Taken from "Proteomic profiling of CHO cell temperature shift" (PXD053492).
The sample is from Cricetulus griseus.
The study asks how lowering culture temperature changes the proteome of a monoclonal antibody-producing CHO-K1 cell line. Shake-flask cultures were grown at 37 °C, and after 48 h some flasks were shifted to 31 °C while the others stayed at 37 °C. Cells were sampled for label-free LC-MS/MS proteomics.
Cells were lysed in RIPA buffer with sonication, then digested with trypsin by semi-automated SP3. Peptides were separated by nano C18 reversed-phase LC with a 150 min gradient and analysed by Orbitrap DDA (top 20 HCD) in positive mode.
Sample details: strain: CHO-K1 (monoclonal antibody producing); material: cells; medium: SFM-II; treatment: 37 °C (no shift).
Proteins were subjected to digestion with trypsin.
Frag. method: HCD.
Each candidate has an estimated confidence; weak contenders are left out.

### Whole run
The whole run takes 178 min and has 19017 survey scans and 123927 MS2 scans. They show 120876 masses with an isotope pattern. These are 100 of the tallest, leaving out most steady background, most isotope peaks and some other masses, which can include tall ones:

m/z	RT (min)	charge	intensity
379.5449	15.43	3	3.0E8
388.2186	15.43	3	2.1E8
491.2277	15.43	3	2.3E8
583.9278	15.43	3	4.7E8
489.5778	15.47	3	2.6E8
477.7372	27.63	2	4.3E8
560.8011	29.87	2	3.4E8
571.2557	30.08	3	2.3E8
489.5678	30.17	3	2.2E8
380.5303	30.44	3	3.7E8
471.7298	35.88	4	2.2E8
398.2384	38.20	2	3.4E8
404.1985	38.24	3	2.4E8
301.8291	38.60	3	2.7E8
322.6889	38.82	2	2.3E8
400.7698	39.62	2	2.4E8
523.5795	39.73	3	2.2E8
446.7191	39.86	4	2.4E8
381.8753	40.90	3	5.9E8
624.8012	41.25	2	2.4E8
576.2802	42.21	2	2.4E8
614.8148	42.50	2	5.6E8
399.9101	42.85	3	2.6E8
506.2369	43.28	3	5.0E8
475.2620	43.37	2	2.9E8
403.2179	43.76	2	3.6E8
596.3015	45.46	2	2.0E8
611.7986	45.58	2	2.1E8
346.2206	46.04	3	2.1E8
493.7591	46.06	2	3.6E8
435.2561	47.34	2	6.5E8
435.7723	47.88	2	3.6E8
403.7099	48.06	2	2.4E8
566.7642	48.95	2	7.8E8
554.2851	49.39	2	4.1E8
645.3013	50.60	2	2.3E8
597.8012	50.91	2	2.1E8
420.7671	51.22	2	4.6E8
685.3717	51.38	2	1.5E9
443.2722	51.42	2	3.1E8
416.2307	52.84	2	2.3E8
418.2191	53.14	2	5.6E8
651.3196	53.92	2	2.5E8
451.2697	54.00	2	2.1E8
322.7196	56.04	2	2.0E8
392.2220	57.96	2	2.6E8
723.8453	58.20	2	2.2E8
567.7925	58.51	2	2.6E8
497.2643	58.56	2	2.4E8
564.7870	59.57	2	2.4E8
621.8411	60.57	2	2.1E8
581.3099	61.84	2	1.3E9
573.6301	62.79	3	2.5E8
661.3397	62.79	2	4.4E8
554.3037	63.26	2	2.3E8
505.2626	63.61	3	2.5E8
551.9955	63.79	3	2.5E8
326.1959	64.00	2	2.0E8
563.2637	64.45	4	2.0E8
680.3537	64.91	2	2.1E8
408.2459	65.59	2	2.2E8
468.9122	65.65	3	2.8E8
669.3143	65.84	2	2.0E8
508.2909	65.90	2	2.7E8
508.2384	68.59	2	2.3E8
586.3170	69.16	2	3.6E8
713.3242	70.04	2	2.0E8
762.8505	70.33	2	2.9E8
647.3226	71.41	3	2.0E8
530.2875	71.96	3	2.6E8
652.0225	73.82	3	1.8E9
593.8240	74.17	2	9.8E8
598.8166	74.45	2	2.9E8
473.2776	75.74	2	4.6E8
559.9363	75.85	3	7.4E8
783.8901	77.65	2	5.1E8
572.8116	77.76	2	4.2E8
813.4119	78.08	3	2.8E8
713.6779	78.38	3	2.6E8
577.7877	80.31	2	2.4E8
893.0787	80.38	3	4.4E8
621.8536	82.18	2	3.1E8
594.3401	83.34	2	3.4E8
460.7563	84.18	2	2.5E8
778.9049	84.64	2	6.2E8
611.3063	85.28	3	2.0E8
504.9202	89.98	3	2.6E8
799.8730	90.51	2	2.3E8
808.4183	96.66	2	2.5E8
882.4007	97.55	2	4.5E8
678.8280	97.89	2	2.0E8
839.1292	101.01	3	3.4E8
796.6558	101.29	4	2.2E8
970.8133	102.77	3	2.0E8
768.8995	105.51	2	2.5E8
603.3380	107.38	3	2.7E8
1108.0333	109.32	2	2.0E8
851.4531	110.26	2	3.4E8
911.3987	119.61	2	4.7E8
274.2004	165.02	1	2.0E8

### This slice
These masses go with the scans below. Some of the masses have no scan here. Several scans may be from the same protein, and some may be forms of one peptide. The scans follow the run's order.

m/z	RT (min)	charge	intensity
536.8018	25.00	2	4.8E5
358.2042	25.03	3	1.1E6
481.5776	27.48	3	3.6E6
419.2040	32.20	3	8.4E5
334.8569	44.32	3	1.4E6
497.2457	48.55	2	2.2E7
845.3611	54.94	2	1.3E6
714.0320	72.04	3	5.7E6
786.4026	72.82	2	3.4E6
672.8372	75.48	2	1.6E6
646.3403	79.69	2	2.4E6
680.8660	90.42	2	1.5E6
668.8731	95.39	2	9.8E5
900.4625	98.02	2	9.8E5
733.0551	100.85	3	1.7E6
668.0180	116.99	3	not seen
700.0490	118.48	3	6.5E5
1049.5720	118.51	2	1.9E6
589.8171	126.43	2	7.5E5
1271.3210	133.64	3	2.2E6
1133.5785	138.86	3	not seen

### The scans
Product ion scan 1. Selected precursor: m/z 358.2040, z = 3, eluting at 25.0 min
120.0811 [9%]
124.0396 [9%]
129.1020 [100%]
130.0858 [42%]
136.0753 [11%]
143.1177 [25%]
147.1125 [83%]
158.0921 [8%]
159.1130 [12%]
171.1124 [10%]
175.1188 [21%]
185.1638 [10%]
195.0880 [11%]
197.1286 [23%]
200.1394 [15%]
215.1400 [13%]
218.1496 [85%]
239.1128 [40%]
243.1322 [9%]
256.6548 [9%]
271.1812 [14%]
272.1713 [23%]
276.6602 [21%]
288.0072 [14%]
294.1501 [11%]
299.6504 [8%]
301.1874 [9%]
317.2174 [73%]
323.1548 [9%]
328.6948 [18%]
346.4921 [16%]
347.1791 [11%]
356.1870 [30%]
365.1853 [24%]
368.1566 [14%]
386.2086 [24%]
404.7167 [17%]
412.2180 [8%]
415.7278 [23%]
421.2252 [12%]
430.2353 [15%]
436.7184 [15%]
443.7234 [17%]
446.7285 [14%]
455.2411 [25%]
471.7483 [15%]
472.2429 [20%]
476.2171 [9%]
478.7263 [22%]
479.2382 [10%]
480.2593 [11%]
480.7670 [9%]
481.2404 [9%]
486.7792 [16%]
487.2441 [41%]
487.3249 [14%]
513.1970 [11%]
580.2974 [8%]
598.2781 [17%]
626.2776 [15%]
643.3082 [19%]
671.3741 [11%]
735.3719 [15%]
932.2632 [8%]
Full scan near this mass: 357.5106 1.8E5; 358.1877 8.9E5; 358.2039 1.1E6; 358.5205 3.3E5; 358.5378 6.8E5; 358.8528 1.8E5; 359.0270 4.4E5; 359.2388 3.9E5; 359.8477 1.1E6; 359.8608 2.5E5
Putative peptide: IKDDNGLVAK [confident]
Peak assignments: 129.1020 = y1-18 | 130.0858 = y1-17 | 147.1125 = y1 | 159.1130 = y3^2 | 200.1394 = y2-18 | 218.1496 = y2 | 301.1874 = y6^2 | 317.2174 = y3 | 455.2411 = b9-17^2 | 471.7483 = y9-17^2 | 472.2429 = b4 | 480.2593 = y9^2 | 487.3249 = y5 | 626.2776 = b6-17 | 643.3082 = b6

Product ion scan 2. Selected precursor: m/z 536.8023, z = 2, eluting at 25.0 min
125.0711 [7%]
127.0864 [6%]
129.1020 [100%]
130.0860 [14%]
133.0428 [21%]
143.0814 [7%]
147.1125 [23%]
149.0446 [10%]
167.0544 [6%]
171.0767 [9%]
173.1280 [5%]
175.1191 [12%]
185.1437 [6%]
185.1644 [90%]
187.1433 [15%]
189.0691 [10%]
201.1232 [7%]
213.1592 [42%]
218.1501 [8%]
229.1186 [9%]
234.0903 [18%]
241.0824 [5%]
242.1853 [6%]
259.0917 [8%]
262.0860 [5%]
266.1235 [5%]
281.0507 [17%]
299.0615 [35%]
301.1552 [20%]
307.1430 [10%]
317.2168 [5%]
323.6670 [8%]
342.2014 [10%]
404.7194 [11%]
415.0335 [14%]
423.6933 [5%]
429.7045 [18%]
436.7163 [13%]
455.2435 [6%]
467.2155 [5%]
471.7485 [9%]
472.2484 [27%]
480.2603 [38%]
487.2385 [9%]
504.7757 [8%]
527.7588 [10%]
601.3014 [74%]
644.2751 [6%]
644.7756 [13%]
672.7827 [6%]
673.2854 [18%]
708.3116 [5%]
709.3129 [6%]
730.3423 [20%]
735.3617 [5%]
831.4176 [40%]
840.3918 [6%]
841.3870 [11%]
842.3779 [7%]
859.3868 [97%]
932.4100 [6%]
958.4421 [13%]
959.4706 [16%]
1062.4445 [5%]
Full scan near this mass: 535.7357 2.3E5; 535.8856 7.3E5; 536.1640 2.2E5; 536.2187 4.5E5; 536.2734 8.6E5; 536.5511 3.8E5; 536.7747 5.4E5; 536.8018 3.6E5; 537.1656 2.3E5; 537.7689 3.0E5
Same neutral mass as scan 1, at another charge and at about the same time. Recurring here: that scan's y1, y2, y3 and y9^2.
Putative peptide: IKDDNGLVAK [confident]
Peak assignments: 129.1020 = y1-18 | 130.0860 = y1-17 | 147.1125 = y1 | 201.1232 = y2-17 | 218.1501 = y2 | 242.1853 = b2 | 317.2168 = y3 | 471.7485 = y9-17^2 | 480.2603 = y9^2 | 831.4176 = y8
Likely also present: IVEEPQSNR [z=2] - 175.1191 = y1 | 213.1592 = b2 | 342.2014 = b3 | 601.3014 = y5 | 730.3423 = y6 | 859.3868 = y7

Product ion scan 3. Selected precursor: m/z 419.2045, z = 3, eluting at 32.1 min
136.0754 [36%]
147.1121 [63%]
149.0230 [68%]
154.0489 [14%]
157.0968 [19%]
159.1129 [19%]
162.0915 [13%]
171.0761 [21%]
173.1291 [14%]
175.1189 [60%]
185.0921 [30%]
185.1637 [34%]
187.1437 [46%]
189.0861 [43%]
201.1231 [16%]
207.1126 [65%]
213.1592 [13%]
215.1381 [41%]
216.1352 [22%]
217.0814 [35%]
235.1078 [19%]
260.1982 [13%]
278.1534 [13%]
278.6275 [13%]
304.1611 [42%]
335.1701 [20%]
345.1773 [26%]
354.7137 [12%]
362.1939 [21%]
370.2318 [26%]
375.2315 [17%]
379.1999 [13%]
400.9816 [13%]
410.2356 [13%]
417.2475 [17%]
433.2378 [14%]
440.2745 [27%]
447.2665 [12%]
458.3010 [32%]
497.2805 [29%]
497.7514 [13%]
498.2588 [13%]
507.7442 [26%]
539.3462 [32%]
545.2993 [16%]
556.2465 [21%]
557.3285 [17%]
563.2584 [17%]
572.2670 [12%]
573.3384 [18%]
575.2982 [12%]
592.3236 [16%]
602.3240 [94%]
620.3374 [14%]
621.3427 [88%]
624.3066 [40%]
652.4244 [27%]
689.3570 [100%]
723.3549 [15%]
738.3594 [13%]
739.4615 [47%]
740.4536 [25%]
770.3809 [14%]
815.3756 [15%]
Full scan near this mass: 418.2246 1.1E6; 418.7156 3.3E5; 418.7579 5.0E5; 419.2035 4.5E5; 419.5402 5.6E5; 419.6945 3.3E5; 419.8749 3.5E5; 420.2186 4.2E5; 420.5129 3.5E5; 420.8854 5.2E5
Putative peptide: not identified

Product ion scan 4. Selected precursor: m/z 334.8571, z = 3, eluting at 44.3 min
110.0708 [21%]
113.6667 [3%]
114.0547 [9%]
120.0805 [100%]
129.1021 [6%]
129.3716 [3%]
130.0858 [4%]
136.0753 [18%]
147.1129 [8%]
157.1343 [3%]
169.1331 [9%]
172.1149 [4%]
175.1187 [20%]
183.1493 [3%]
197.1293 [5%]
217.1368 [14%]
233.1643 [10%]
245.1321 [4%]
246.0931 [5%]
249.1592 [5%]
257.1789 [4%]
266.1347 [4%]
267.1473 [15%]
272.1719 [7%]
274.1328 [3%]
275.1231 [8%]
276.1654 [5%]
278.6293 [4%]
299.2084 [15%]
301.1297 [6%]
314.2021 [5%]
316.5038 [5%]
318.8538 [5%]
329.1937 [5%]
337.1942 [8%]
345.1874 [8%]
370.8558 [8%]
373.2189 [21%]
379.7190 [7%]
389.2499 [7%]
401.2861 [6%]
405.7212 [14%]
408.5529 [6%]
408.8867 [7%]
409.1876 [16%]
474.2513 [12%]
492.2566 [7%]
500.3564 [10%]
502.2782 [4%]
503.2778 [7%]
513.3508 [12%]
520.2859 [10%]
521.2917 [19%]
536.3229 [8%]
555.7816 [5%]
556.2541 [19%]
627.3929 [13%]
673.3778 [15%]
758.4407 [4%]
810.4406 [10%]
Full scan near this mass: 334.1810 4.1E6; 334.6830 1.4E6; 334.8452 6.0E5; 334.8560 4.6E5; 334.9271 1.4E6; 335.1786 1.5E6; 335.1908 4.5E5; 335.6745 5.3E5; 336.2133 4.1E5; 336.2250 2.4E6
Putative peptide: MLMNPIKR [confident]
Peak assignments: 175.1187 = y1 | 217.1368 = a2 | 245.1321 = b2 | 257.1789 = y4^2 | 314.2021 = y5^2 | 379.7190 = y6^2 | 405.7212 = b7-18^2 | 513.3508 = y4 | 627.3929 = y5 | 758.4407 = y6 | 810.4406 = b7-18

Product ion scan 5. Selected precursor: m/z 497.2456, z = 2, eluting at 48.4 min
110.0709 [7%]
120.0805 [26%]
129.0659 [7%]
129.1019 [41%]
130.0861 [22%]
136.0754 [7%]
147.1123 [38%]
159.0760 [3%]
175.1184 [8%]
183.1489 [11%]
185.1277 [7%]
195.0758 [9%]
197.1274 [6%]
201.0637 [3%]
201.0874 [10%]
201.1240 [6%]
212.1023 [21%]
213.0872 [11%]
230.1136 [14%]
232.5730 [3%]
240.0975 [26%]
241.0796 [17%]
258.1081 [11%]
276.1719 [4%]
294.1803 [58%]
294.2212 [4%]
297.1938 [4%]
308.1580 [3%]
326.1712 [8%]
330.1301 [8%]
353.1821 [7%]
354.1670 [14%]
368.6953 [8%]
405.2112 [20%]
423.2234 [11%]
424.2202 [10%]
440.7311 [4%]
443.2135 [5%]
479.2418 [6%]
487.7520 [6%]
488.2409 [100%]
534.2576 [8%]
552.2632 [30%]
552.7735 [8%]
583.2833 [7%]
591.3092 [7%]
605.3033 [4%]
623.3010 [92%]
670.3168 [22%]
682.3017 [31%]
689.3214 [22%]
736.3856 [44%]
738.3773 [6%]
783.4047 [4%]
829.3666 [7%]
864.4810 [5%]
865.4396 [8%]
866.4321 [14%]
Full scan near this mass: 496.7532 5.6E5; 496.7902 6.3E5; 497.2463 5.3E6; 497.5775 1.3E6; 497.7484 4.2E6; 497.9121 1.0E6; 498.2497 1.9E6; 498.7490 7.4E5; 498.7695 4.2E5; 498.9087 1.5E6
Putative peptide: QEIAEEFK [confident]
Peak assignments: 120.0805 = Imm-F | 129.1019 = y1-18 | 130.0861 = y1-17 | 147.1123 = y1 | 185.1277 = int IA | 201.0874 = int AE | 230.1136 = a2 | 240.0975 = b2-18 | 241.0796 = b2-17 | 258.1081 = b2 | 276.1719 = y2-18 | 294.1803 = y2 | 330.1301 = int AEE | 353.1821 = b3-18 | 354.1670 = b3-17 | 368.6953 = y6^2 | 405.2112 = y3-18 | 423.2234 = y3 | 424.2202 = b4-18 | 443.2135 = int EIAE | 488.2409 = prec-18^2 | 534.2576 = y4-18 | 552.2632 = y4 | 623.3010 = y5 | 682.3017 = b6-18 | 736.3856 = y6 | 829.3666 = b7-18

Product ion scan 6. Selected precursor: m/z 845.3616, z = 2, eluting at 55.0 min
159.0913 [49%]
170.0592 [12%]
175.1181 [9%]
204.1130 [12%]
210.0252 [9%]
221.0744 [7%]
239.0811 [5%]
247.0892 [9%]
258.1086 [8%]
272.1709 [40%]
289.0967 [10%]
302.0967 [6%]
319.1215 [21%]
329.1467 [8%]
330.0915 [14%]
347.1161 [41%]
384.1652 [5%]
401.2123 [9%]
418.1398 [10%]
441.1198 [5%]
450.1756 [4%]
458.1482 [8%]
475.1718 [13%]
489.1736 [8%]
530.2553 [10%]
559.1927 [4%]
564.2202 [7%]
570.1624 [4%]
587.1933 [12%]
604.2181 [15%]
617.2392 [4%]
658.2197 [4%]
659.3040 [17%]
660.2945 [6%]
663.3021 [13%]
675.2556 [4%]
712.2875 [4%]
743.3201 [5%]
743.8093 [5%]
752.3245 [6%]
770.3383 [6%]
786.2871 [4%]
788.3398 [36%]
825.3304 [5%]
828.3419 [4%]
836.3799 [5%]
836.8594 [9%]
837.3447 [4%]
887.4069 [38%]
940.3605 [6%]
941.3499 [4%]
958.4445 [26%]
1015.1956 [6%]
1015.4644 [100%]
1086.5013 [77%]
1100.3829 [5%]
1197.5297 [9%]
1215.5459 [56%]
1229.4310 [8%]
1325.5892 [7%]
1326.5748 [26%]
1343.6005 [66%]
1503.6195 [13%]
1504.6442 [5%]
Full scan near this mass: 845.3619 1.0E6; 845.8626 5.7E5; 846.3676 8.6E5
Putative peptide: WC[+57.0215]QEAGAVEEEEPR [confident]
Peak assignments: 159.0913 = Imm-W | 175.1181 = y1 | 258.1086 = int QE | 272.1709 = y2 | 289.0967 = int C[+57.0215]Q | 319.1215 = a2 | 329.1467 = int QEA | 347.1161 = b2 | 401.2123 = y3 | 418.1398 = int C[+57.0215]QE | 458.1482 = b3-17 | 475.1718 = b3 | 489.1736 = int C[+57.0215]QEA | 530.2553 = y4 | 587.1933 = b4-17 | 604.2181 = b4 | 659.3040 = y5 | 663.3021 = y12-18^2 | 675.2556 = b5 | 743.3201 = y13-18^2 | 743.8093 = y13-17^2 | 752.3245 = y13^2 | 786.2871 = b7-17 | 788.3398 = y6 | 887.4069 = y7 | 958.4445 = y8 | 1015.4644 = y9 | 1086.5013 = y10 | 1197.5297 = y11-18 | 1215.5459 = y11 | 1325.5892 = y12-18 | 1326.5748 = y12-17 | 1343.6005 = y12 | 1503.6195 = y13

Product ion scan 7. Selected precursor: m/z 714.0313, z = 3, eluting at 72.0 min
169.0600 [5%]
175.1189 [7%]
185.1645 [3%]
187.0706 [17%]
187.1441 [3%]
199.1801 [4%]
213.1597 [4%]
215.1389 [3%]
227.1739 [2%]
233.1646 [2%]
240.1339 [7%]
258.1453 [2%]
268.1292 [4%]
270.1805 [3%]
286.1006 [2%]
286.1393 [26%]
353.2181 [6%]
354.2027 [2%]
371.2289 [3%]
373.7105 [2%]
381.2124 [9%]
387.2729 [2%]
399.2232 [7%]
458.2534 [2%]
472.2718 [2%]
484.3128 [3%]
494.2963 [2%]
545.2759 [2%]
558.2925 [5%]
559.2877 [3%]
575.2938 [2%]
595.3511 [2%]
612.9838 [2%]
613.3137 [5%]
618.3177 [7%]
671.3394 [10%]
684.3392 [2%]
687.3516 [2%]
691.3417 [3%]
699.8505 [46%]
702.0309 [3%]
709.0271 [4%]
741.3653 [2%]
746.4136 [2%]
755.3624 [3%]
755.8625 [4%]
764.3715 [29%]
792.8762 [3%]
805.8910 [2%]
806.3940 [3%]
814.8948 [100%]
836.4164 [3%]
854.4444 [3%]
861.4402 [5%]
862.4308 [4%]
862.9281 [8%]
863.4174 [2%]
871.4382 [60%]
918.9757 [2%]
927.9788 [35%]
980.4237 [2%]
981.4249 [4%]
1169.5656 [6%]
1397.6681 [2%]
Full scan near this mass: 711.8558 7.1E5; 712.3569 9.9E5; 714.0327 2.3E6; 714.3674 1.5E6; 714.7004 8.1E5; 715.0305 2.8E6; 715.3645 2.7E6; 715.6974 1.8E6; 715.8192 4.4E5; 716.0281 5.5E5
Putative peptide: EGVLLTEGPEAENREEVLR [confident]
Peak assignments: 169.0600 = b2-18 | 175.1189 = y1 | 185.1645 = int VL-28 | 187.0706 = b2 | 187.1441 = int LT-28 | 199.1801 = int LL-28 | 213.1597 = int VL | 215.1389 = int LT | 227.1739 = int LL | 258.1453 = a3 | 268.1292 = b3-18 | 270.1805 = int GVL | 286.1393 = b3 | 371.2289 = a4 | 381.2124 = b4-18 | 387.2729 = y3 | 399.2232 = b4 | 458.2534 = y7^2 | 494.2963 = b5-18 | 558.2925 = y9^2 | 671.3394 = y11^2 | 691.3417 = y12-17^2 | 699.8505 = y12^2 | 755.3624 = y13-18^2 | 755.8625 = y13-17^2 | 764.3715 = y13^2 | 805.8910 = y14-18^2 | 806.3940 = y14-18^2 iso1 | 814.8948 = y14^2 | 862.4308 = y15-18^2 | 862.9281 = y15-17^2 | 871.4382 = y15^2 | 918.9757 = y16-18^2 | 927.9788 = y16^2
Likely also present: ARPFPDGLAEDIDKGEVSAR [z=3] - 618.3177 = y6 | 741.3653 = b7 | 746.4136 = y7 | 854.4444 = b8 | 861.4402 = y8 | 1397.6681 = b13

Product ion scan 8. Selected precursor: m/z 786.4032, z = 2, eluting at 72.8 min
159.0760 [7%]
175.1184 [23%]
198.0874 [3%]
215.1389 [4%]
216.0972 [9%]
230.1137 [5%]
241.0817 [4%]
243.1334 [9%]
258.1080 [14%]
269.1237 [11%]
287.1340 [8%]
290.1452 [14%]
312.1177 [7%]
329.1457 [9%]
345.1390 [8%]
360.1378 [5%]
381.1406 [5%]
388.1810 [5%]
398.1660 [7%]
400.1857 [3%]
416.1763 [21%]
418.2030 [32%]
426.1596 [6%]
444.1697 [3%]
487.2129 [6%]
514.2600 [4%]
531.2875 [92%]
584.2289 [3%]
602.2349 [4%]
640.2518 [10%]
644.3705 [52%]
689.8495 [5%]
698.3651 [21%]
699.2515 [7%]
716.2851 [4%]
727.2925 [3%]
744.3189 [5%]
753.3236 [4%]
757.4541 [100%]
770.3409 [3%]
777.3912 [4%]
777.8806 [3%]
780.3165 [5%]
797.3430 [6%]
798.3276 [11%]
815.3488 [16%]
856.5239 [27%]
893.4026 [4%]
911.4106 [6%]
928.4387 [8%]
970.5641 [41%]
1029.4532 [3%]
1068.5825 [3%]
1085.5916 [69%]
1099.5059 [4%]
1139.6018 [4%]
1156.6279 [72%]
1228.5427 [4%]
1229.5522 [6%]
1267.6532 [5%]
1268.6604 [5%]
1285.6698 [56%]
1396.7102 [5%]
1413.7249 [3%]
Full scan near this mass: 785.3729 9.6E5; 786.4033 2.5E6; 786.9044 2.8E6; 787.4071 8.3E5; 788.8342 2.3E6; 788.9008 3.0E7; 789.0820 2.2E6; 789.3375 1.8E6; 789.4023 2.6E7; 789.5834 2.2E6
Putative peptide: ASQEADNVLILQDR [confident]
Peak assignments: 159.0760 = b2 | 175.1184 = y1 | 198.0874 = int SQ-18 | 216.0972 = int SQ | 230.1137 = int QE-28 | 258.1080 = int QE | 269.1237 = b3-18 | 287.1340 = b3 | 290.1452 = y2 | 329.1457 = int QEA | 345.1390 = int SQE | 388.1810 = a4 | 398.1660 = b4-18 | 416.1763 = b4 | 418.2030 = y3 | 444.1697 = int QEAD | 487.2129 = b5 | 514.2600 = y4-17 | 531.2875 = y4 | 584.2289 = b6-18 | 602.2349 = b6 | 644.3705 = y5 | 698.3651 = y12-18^2 | 699.2515 = b7-17 | 716.2851 = b7 | 757.4541 = y6 | 777.3912 = prec-18^2 | 797.3430 = b8-18 | 798.3276 = b8-17 | 815.3488 = b8 | 856.5239 = y7 | 911.4106 = b9-17 | 928.4387 = b9 | 970.5641 = y8 | 1085.5916 = y9 | 1139.6018 = y10-17 | 1156.6279 = y10 | 1267.6532 = y11-18 | 1268.6604 = y11-18 iso1 | 1285.6698 = y11 | 1396.7102 = y12-17 | 1413.7249 = y12

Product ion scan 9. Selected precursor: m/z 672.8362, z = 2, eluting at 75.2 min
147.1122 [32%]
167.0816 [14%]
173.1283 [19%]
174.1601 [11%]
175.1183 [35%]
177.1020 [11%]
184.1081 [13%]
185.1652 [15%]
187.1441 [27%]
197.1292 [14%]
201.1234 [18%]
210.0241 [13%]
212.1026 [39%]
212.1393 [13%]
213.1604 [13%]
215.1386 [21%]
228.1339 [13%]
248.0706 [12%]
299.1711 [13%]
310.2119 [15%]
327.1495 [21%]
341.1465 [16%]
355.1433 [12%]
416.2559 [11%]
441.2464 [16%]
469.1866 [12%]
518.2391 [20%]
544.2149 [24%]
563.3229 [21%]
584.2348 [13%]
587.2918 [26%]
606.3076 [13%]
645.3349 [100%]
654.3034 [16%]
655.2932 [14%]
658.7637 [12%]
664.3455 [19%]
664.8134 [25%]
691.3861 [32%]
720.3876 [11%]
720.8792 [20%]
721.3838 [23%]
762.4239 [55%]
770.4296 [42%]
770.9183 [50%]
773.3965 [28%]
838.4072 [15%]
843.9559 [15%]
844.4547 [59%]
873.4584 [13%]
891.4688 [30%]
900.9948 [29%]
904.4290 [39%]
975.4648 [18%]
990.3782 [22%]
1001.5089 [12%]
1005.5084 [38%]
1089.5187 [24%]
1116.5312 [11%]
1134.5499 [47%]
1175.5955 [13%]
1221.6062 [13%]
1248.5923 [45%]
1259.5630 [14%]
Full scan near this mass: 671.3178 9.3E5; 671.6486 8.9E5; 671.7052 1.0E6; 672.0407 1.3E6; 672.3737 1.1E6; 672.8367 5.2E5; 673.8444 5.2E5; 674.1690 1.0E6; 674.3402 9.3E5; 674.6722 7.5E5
Putative peptide: AALNAMQPPEFR [confident]
Peak assignments: 175.1183 = y1 | 441.2464 = b5 | 645.3349 = y5 | 773.3965 = y6 | 904.4290 = y7 | 975.4648 = y8 | 1089.5187 = y9

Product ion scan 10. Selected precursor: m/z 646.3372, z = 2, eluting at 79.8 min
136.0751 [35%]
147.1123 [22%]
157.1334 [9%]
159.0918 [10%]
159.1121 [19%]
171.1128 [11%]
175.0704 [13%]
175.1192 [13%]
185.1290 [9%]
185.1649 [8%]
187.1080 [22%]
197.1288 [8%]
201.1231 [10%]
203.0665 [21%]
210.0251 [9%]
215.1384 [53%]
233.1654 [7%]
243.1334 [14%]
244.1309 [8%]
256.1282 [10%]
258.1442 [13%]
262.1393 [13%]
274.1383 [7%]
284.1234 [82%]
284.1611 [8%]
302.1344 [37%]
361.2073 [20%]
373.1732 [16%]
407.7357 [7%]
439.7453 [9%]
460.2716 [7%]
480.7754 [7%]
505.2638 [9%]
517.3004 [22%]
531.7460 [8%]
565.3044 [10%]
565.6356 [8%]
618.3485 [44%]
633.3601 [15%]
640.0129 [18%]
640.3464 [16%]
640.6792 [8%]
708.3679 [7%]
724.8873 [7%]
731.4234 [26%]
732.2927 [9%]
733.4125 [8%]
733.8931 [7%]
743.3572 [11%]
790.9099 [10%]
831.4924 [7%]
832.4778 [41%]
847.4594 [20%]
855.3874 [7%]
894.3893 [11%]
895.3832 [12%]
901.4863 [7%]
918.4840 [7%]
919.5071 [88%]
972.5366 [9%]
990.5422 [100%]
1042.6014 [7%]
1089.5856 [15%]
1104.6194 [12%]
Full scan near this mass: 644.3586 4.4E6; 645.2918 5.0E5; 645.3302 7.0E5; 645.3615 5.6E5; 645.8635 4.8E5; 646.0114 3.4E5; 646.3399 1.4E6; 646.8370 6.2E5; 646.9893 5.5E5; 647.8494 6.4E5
Putative peptide: DSVASTITGVVDK [confident]
Peak assignments: 147.1123 = y1 | 159.1121 = int SV-28 | 171.1128 = int VA | 175.0704 = a2 | 187.1080 = int SV | 197.1288 = int TI-18 | 203.0665 = b2 | 215.1384 = int TI | 244.1309 = y2-18 | 258.1442 = int SVA | 262.1393 = y2 | 274.1383 = a3 | 284.1234 = b3-18 | 302.1344 = b3 | 361.2073 = y3 | 373.1732 = b4 | 407.7357 = y8-18^2 | 460.2716 = y4 | 517.3004 = y5 | 618.3485 = y6 | 731.4234 = y7 | 832.4778 = y8 | 901.4863 = y9-18 | 919.5071 = y9 | 972.5366 = y10-18 | 990.5422 = y10

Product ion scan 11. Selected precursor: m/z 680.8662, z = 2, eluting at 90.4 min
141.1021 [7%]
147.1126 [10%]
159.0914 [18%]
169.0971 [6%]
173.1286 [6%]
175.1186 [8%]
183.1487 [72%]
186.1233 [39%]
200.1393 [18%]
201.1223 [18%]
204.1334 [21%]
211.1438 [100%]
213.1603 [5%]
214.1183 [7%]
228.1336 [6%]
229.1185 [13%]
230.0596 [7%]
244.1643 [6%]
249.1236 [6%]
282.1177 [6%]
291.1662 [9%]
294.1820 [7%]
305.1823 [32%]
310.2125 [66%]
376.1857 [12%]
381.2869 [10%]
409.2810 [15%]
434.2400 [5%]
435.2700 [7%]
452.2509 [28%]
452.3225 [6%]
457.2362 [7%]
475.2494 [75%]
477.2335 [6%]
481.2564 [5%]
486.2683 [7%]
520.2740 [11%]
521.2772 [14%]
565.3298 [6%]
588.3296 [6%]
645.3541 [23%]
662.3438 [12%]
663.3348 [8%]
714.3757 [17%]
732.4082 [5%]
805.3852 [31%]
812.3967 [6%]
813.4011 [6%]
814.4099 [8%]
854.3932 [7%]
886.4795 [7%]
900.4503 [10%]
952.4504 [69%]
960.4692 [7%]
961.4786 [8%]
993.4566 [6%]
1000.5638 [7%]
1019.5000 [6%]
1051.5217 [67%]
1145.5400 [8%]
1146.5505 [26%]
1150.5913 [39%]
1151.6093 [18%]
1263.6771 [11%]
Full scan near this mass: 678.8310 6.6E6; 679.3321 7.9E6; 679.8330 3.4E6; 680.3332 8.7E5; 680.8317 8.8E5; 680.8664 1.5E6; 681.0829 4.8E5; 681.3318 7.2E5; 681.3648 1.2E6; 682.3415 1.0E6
Putative peptide: PLVVFC[+57.0215]GLPSSGK [confident]
Peak assignments: 147.1126 = y1 | 183.1487 = a2 | 186.1233 = y2-18 | 204.1334 = y2 | 211.1438 = b2 | 213.1603 = int LV | 291.1662 = y3 | 310.2125 = b3 | 381.2869 = a4 | 409.2810 = b4 | 457.2362 = y5-18 | 475.2494 = y5 | 588.3296 = y6 | 645.3541 = y7 | 805.3852 = y8 | 886.4795 = b8 | 952.4504 = y9 | 1051.5217 = y10 | 1150.5913 = y11 | 1263.6771 = y12

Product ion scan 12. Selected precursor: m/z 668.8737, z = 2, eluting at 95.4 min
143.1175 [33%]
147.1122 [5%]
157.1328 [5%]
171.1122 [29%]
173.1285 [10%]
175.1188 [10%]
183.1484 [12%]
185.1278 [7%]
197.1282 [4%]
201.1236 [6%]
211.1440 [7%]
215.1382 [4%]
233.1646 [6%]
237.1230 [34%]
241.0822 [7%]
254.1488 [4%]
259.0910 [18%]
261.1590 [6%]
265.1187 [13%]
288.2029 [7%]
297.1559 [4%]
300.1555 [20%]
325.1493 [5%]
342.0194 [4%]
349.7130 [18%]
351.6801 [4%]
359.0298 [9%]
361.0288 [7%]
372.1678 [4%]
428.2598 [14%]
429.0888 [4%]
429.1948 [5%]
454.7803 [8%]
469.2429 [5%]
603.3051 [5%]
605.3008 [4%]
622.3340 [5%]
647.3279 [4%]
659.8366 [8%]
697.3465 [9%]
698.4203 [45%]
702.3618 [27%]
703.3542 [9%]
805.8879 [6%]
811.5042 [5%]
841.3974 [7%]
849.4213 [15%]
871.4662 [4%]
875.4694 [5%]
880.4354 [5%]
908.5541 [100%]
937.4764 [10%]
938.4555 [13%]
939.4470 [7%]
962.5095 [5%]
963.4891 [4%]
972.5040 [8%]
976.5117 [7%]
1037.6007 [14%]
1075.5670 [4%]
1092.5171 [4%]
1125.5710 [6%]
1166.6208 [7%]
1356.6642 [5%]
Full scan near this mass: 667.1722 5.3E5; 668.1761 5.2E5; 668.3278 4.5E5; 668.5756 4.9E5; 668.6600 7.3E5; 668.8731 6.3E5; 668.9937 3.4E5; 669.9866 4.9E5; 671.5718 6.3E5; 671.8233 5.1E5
Putative peptide: GLEEPLPLAEIR [confident]
Peak assignments: 143.1175 = a2 | 157.1328 = int LA-28 | 171.1122 = b2 | 175.1188 = y1 | 183.1484 = int PL-28 | 185.1278 = int LA | 211.1440 = int PL | 241.0822 = int EE-18 | 259.0910 = int EE | 288.2029 = y2 | 300.1555 = b3 | 349.7130 = y6^2 | 429.1948 = b4 | 454.7803 = y8^2 | 698.4203 = y6 | 811.5042 = y7 | 908.5541 = y8 | 1037.6007 = y9

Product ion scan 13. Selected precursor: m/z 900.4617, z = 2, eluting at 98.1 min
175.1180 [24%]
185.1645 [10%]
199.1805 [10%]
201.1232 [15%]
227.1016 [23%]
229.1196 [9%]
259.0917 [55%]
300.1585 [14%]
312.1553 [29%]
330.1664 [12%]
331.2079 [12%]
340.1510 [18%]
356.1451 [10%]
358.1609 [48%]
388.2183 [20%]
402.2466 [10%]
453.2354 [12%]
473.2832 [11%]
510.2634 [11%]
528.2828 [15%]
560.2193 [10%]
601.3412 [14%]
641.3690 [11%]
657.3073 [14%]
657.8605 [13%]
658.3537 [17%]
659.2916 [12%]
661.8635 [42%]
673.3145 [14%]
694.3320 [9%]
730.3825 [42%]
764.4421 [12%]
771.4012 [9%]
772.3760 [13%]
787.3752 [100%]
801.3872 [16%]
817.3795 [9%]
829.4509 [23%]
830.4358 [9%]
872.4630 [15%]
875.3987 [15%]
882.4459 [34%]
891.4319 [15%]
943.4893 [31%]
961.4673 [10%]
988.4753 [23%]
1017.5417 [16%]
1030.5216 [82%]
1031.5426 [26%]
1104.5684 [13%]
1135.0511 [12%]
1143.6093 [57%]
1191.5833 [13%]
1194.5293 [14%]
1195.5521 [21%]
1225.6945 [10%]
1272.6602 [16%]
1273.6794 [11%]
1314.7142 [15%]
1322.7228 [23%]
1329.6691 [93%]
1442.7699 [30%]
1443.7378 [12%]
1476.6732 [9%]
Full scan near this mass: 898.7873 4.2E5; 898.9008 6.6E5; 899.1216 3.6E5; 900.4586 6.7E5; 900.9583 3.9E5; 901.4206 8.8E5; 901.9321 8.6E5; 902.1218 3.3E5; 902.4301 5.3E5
Putative peptide: EEVLGELSNVEQAAGVR [confident]
Peak assignments: 175.1180 = y1 | 201.1232 = int LS | 229.1196 = int EV | 259.0917 = b2 | 330.1664 = a3 | 331.2079 = y3 | 340.1510 = b3-18 | 358.1609 = b3 | 402.2466 = y4 | 453.2354 = b4-18 | 473.2832 = y5 | 510.2634 = b5-18 | 601.3412 = y6 | 657.3073 = b6 | 730.3825 = y7 | 829.4509 = y8 | 943.4893 = y9 | 1030.5216 = y10 | 1143.6093 = y11 | 1272.6602 = y12 | 1329.6691 = y13 | 1442.7699 = y14

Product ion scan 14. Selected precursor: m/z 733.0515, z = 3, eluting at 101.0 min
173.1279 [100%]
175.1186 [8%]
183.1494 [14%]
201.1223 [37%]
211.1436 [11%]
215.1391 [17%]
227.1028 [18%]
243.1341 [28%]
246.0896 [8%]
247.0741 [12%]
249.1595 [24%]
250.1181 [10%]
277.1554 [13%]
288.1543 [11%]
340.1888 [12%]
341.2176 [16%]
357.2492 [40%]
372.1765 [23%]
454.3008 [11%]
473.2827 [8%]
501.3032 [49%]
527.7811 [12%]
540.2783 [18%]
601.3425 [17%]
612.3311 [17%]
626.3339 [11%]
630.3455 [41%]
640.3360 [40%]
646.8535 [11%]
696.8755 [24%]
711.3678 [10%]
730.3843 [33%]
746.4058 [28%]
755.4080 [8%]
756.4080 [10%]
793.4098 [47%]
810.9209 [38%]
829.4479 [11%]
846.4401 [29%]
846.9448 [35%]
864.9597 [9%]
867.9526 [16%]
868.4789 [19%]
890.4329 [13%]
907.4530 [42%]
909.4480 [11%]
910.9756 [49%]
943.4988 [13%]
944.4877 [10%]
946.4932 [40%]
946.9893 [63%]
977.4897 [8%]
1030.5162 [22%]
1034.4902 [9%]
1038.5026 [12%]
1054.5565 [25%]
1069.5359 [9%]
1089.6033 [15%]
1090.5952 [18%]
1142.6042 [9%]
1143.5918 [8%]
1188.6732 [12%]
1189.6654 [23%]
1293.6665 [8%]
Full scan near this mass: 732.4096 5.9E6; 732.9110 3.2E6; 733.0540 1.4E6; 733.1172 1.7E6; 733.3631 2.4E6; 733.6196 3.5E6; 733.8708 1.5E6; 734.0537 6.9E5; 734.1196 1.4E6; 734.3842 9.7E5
Against scan 13, the neutral mass is about 397.22 Da heavier. The peaks in common include that scan's y1, y5, y6, y7, y8, y9, y10 and y11.
Putative peptide: QLREEVLGELSNVEQAAGVR [fairly confident]
Peak assignments: 175.1186 = y1 | 473.2827 = y5 | 527.7811 = b9^2 | 601.3425 = y6 | 730.3843 = y7 | 755.4080 = b6 | 829.4479 = y8 | 868.4789 = b7 | 943.4988 = y9 | 1030.5162 = y10 | 1054.5565 = b9 | 1143.5918 = y11

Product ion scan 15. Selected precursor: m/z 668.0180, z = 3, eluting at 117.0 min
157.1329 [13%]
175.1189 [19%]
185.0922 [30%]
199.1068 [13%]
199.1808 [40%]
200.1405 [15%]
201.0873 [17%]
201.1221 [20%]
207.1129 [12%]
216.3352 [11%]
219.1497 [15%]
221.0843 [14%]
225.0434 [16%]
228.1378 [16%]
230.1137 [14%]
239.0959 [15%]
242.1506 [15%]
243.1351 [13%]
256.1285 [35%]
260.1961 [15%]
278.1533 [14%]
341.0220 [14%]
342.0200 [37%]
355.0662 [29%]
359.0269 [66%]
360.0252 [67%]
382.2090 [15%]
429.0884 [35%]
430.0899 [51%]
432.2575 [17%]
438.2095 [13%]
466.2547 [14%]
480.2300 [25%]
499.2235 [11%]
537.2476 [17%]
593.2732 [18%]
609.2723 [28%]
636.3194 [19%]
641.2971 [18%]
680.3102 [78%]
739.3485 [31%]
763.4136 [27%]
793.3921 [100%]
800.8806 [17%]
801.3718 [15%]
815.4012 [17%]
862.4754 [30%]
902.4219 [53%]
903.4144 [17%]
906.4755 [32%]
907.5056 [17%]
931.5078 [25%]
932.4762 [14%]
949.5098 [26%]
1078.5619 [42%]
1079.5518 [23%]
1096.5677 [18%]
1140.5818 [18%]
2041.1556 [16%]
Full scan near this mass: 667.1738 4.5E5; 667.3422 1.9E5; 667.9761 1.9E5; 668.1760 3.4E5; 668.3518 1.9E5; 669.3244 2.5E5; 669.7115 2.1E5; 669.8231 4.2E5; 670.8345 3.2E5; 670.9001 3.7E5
Putative peptide: LLAEHQAVSFLLAEMAMK [confident]
Peak assignments: 199.1808 = a2 | 278.1533 = y2 | 382.2090 = b7^2 | 466.2547 = b9-18^2 | 480.2300 = y4 | 609.2723 = y5 | 680.3102 = y6 | 763.4136 = b7 | 793.3921 = y7 | 862.4754 = b8 | 906.4755 = y8 | 931.5078 = b9-18 | 932.4762 = b9-17 | 949.5098 = b9 | 1078.5619 = b10-18 | 1079.5518 = b10-17 | 1096.5677 = b10 | 1140.5818 = y10

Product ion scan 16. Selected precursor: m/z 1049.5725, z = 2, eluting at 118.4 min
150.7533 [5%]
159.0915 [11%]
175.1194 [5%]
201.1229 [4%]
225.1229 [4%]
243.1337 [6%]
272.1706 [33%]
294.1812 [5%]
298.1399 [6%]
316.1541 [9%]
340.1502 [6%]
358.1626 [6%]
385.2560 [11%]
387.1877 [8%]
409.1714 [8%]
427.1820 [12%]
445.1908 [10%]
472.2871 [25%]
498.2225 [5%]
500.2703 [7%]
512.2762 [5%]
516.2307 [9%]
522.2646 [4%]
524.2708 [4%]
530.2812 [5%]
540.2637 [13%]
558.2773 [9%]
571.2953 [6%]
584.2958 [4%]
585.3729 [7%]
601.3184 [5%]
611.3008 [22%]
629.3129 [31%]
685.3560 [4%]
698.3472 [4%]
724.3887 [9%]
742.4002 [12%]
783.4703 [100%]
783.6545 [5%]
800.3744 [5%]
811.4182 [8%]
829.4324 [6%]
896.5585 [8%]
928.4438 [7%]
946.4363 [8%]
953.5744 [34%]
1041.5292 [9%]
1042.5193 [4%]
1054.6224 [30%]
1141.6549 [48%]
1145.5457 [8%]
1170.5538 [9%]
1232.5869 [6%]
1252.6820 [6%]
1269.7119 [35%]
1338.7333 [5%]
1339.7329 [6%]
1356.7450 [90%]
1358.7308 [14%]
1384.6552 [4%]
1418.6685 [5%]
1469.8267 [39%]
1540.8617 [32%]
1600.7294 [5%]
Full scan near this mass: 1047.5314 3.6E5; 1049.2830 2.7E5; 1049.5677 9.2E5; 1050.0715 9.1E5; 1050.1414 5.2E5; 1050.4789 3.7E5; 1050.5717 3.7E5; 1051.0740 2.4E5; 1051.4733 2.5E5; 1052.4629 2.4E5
Putative peptide: ELDSLALSQSTGLPTLSLPR [confident]
Peak assignments: 175.1194 = y1 | 201.1229 = int SL | 225.1229 = b2-18 | 243.1337 = b2 | 272.1706 = y2 | 340.1502 = b3-18 | 358.1626 = b3 | 385.2560 = y3 | 387.1877 = int DSLA | 427.1820 = b4-18 | 445.1908 = b4 | 472.2871 = y4 | 530.2812 = a5 | 540.2637 = b5-18 | 558.2773 = b5 | 585.3729 = y5 | 601.3184 = a6 | 611.3008 = b6-18 | 629.3129 = b6 | 724.3887 = b7-18 | 742.4002 = b7 | 783.4703 = y7 | 811.4182 = b8-18 | 829.4324 = b8 | 896.5585 = y8 | 953.5744 = y9 | 1054.6224 = y10 | 1141.6549 = y11 | 1252.6820 = y12-17 | 1269.7119 = y12 | 1338.7333 = y13-18 | 1339.7329 = y13-17 | 1356.7450 = y13 | 1469.8267 = y14 | 1540.8617 = y15
Likely also present: WRDLPYDQASWESEDVEIQDYDLFK [z=3] - 294.1812 = y2 | 571.2953 = b4 | 685.3560 = y5 | 928.4438 = y7 | 946.4363 = b7 | 1041.5292 = y8 | 1384.6552 = y11 | 1600.7294 = y13

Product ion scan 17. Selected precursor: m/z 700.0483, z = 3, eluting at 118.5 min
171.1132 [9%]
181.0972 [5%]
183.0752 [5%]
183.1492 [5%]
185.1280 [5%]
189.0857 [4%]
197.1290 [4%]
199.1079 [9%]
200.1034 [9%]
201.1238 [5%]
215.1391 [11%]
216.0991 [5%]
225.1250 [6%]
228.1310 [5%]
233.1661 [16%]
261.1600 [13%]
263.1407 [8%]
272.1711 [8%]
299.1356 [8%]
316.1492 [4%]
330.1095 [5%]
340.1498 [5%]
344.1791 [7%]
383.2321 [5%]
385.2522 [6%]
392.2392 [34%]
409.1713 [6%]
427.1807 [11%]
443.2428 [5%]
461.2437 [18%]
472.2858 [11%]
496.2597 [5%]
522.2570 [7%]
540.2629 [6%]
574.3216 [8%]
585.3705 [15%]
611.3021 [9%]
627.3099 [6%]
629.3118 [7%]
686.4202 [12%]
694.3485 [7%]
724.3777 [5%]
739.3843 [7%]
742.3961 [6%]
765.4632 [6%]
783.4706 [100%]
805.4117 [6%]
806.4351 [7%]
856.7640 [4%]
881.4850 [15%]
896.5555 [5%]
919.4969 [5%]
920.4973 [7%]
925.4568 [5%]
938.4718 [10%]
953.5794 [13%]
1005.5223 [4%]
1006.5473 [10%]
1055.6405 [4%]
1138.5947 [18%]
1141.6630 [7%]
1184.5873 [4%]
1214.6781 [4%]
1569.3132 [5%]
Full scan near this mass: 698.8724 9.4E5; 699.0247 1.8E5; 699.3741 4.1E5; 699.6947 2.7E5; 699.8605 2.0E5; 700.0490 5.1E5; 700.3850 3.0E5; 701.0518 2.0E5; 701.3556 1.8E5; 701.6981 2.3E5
Same neutral mass as scan 16, in a different charge state and at about the same time. Recurring here: that scan's y2, y3, y4, y5, y7, y8, y9 and y11.
Putative peptide: ELDSLALSQSTGLPTLSLPR [confident]
Peak assignments: 171.1132 = int GL | 181.0972 = int PT-18 | 185.1280 = int LA | 189.0857 = int ST | 199.1079 = int PT | 201.1238 = int SL | 215.1391 = a2 | 216.0991 = int SQ | 225.1250 = b2-18 | 228.1310 = y4-17^2 | 272.1711 = y2 | 316.1492 = int LDS | 340.1498 = b3-18 | 383.2321 = y7-18^2 | 385.2522 = y3 | 392.2392 = y7^2 | 427.1807 = b4-18 | 472.2858 = y4 | 540.2629 = b5-18 | 585.3705 = y5 | 611.3021 = b6-18 | 629.3118 = b6 | 686.4202 = y6 | 742.3961 = b7 | 765.4632 = y7-18 | 783.4706 = y7 | 896.5555 = y8 | 919.4969 = y18-18^2 | 953.5794 = y9 | 1141.6630 = y11 | 1184.5873 = b12-18

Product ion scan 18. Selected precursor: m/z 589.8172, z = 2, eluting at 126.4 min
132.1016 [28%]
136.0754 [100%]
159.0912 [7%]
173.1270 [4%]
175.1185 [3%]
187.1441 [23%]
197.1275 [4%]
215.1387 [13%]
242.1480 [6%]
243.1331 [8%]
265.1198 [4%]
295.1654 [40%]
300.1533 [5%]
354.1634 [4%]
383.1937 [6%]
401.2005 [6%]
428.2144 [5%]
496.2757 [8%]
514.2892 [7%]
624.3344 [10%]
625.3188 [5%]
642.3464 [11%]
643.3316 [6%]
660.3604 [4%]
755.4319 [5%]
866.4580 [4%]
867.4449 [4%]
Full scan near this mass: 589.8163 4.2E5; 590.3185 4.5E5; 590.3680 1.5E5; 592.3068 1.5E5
Putative peptide: no peptide assigned

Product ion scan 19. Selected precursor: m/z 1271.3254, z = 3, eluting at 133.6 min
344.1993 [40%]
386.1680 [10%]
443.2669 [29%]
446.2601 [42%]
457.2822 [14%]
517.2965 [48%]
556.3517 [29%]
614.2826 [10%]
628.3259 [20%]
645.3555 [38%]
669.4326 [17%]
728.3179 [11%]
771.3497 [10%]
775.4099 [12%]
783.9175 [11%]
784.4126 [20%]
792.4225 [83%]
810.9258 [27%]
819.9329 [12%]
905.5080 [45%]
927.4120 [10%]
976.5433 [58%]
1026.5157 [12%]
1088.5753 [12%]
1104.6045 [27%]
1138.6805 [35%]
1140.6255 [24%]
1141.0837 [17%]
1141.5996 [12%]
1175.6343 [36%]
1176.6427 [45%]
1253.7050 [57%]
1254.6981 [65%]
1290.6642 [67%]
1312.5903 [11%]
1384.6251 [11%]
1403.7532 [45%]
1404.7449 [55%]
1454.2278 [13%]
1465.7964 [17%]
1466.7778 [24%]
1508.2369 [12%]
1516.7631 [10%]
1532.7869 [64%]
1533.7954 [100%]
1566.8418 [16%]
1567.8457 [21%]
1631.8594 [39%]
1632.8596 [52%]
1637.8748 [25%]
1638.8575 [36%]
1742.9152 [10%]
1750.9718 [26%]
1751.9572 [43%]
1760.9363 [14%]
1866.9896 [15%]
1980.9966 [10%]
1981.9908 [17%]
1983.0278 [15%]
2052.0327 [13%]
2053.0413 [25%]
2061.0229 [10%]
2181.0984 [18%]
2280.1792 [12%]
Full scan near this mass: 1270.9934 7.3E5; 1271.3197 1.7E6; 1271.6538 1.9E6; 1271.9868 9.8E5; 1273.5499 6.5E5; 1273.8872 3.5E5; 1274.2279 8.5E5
Putative peptide: MLVVLLQANRDPDTAIDDAQVELDAQALFQAGELK as its M+1 isotope [tentative]; else MLVVLLQAN[+0.9840]RDPDTAIDDAQVELDAQALFQAGELK [doubtful]; else MLVVLLQANRDPDTAIDDAQ[+0.9840]VELDAQALFQAGELK [doubtful]
Peak assignments for the leading candidate: 344.1993 = b3 | 386.1680 = int DAQA | 443.2669 = b4 | 446.2601 = y4 | 517.2965 = y5 | 556.3517 = b5 | 628.3259 = y6-17 | 645.3555 = y6 | 669.4326 = b6 | 783.9175 = b14^2 | 784.4126 = b14^2 iso1 | 792.4225 = y7 | 810.9258 = b15-17^2 | 905.5080 = y8 | 976.5433 = y9 | 1026.5157 = b19^2 | 1104.6045 = y10 | 1138.6805 = b10 | 1175.6343 = y11 | 1176.6427 = y11 iso1 | 1253.7050 = b11 | 1254.6981 = b11 iso1 | 1290.6642 = y12 | 1403.7532 = y13 | 1404.7449 = y13 iso1 | 1465.7964 = b13 | 1532.7869 = y14 | 1533.7954 = y14 iso1 | 1566.8418 = b14 | 1567.8457 = b14 iso1 | 1631.8594 = y15 | 1632.8596 = y15 iso1 | 1637.8748 = b15 | 1742.9152 = y16-17 | 1750.9718 = b16 | 1980.9966 = b18 | 1981.9908 = b18 iso1 | 2052.0327 = b19 | 2053.0413 = b19 iso1 | 2061.0229 = y19

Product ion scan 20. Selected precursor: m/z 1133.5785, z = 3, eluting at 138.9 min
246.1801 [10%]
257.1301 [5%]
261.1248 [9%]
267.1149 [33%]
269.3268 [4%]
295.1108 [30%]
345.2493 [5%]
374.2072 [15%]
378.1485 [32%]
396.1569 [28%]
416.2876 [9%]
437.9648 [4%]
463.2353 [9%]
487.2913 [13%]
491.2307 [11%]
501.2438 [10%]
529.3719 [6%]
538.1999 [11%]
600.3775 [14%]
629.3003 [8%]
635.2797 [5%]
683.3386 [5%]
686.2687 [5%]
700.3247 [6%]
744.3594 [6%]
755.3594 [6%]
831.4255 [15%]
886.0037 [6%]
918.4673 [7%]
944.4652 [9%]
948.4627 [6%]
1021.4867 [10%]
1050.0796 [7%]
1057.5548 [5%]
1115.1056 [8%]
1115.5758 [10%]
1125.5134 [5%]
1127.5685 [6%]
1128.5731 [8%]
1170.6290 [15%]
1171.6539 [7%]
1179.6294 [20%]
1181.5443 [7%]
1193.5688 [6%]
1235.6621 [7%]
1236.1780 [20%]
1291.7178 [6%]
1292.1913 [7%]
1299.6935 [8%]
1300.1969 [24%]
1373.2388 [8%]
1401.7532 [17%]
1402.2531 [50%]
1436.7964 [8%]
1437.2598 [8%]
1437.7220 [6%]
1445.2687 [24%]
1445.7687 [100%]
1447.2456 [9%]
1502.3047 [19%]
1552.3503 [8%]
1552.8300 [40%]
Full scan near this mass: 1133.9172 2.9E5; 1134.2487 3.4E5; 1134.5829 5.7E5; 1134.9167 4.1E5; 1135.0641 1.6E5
Putative peptide: YMTISGFQIEETIDRETSGNLEQ[+0.9840]LLLAVVK [tentative]; else YMTISGFQIEETIDRETSGN[+0.9840]LEQLLLAVVK [doubtful]
Peak assignments for the leading candidate: 246.1801 = y2 | 267.1149 = a2 | 295.1108 = b2 | 345.2493 = y3 | 378.1485 = b3-18 | 396.1569 = b3 | 416.2876 = y4 | 491.2307 = b4-18 | 529.3719 = y5 | 635.2797 = b6-18 | 886.0037 = y16^2 | 948.4627 = b16-18^2 | 1115.1056 = y20^2 | 1127.5685 = prec-18^3 | 1170.6290 = y21-18^2 | 1179.6294 = y21^2 | 1193.5688 = b21^2 | 1236.1780 = y22^2 | 1300.1969 = y23^2 | 1402.2531 = y25^2 | 1437.2598 = y26-17^2 | 1445.7687 = y26^2 | 1502.3047 = y27^2 | 1552.8300 = y28^2

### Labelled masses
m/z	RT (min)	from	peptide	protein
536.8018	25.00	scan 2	IKDDNGLVAK	Twinkle mtDNA helicase (G3IJ66)
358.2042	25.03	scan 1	IKDDNGLVAK	Twinkle mtDNA helicase (G3IJ66)
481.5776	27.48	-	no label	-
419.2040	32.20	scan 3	no label	-
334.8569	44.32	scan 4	MLMNPIKR	ND5
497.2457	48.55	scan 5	QEIAEEFK	Annexin (A0A061IML2)
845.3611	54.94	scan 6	WC[+57.0215]QEAGAVEEEEPR	Kti12
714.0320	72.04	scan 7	EGVLLTEGPEAENREEVLR	Twinkle mtDNA helicase (G3IJ66)
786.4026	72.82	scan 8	ASQEADNVLILQDR	Twinkle mtDNA helicase (G3IJ66)
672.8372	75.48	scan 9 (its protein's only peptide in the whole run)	AALNAMQPPEFR	Vma21 (rests on one peptide)
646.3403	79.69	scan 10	DSVASTITGVVDK	Plin2
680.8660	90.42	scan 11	PLVVFC[+57.0215]GLPSSGK	Kti12
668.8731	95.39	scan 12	GLEEPLPLAEIR	Kti12
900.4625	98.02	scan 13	EEVLGELSNVEQAAGVR	Twinkle mtDNA helicase (G3IJ66)
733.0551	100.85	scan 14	QLREEVLGELSNVEQAAGVR	Twinkle mtDNA helicase (G3IJ66)
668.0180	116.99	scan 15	LLAEHQAVSFLLAEMAMK	Acadm
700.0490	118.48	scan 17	ELDSLALSQSTGLPTLSLPR	Twinkle mtDNA helicase (G3IJ66)
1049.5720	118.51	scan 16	ELDSLALSQSTGLPTLSLPR	Twinkle mtDNA helicase (G3IJ66)
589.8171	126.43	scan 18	no label	-
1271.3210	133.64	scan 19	MLVVLLQANRDPDTAIDDAQVELDAQALFQAGELK as its M+1 isotope (uncertain)	Annexin (A0A061IML2), if the peptide is right
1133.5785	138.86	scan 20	YMTISGFQIEETIDRETSGNLEQ[+0.9840]LLLAVVK (site uncertain)	Annexin (A0A061IML2)

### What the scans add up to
- Scans 1, 2, 7, 8, 13, 14, 16 and 17: 6 peptides of Twinkle mtDNA helicase (I79_023898, G3IJ66). These scans cover residues 139-157, 267-286, 373-392, 580-593 and 642-651 of its 690 residues.
- Scans 5 and 20: 2 peptides of Annexin (H671_1g1311, A0A061IML2). These scans cover residues 195-202 and 357-386 of its 465 residues. Scan 19 may belong here too.
- Scans 6, 11 and 12: 3 peptides of Protein KTI12 homolog (Kti12, A0A9J7JHG6). These scans cover residues 26-38, 140-153 and 230-241 of its 350 residues.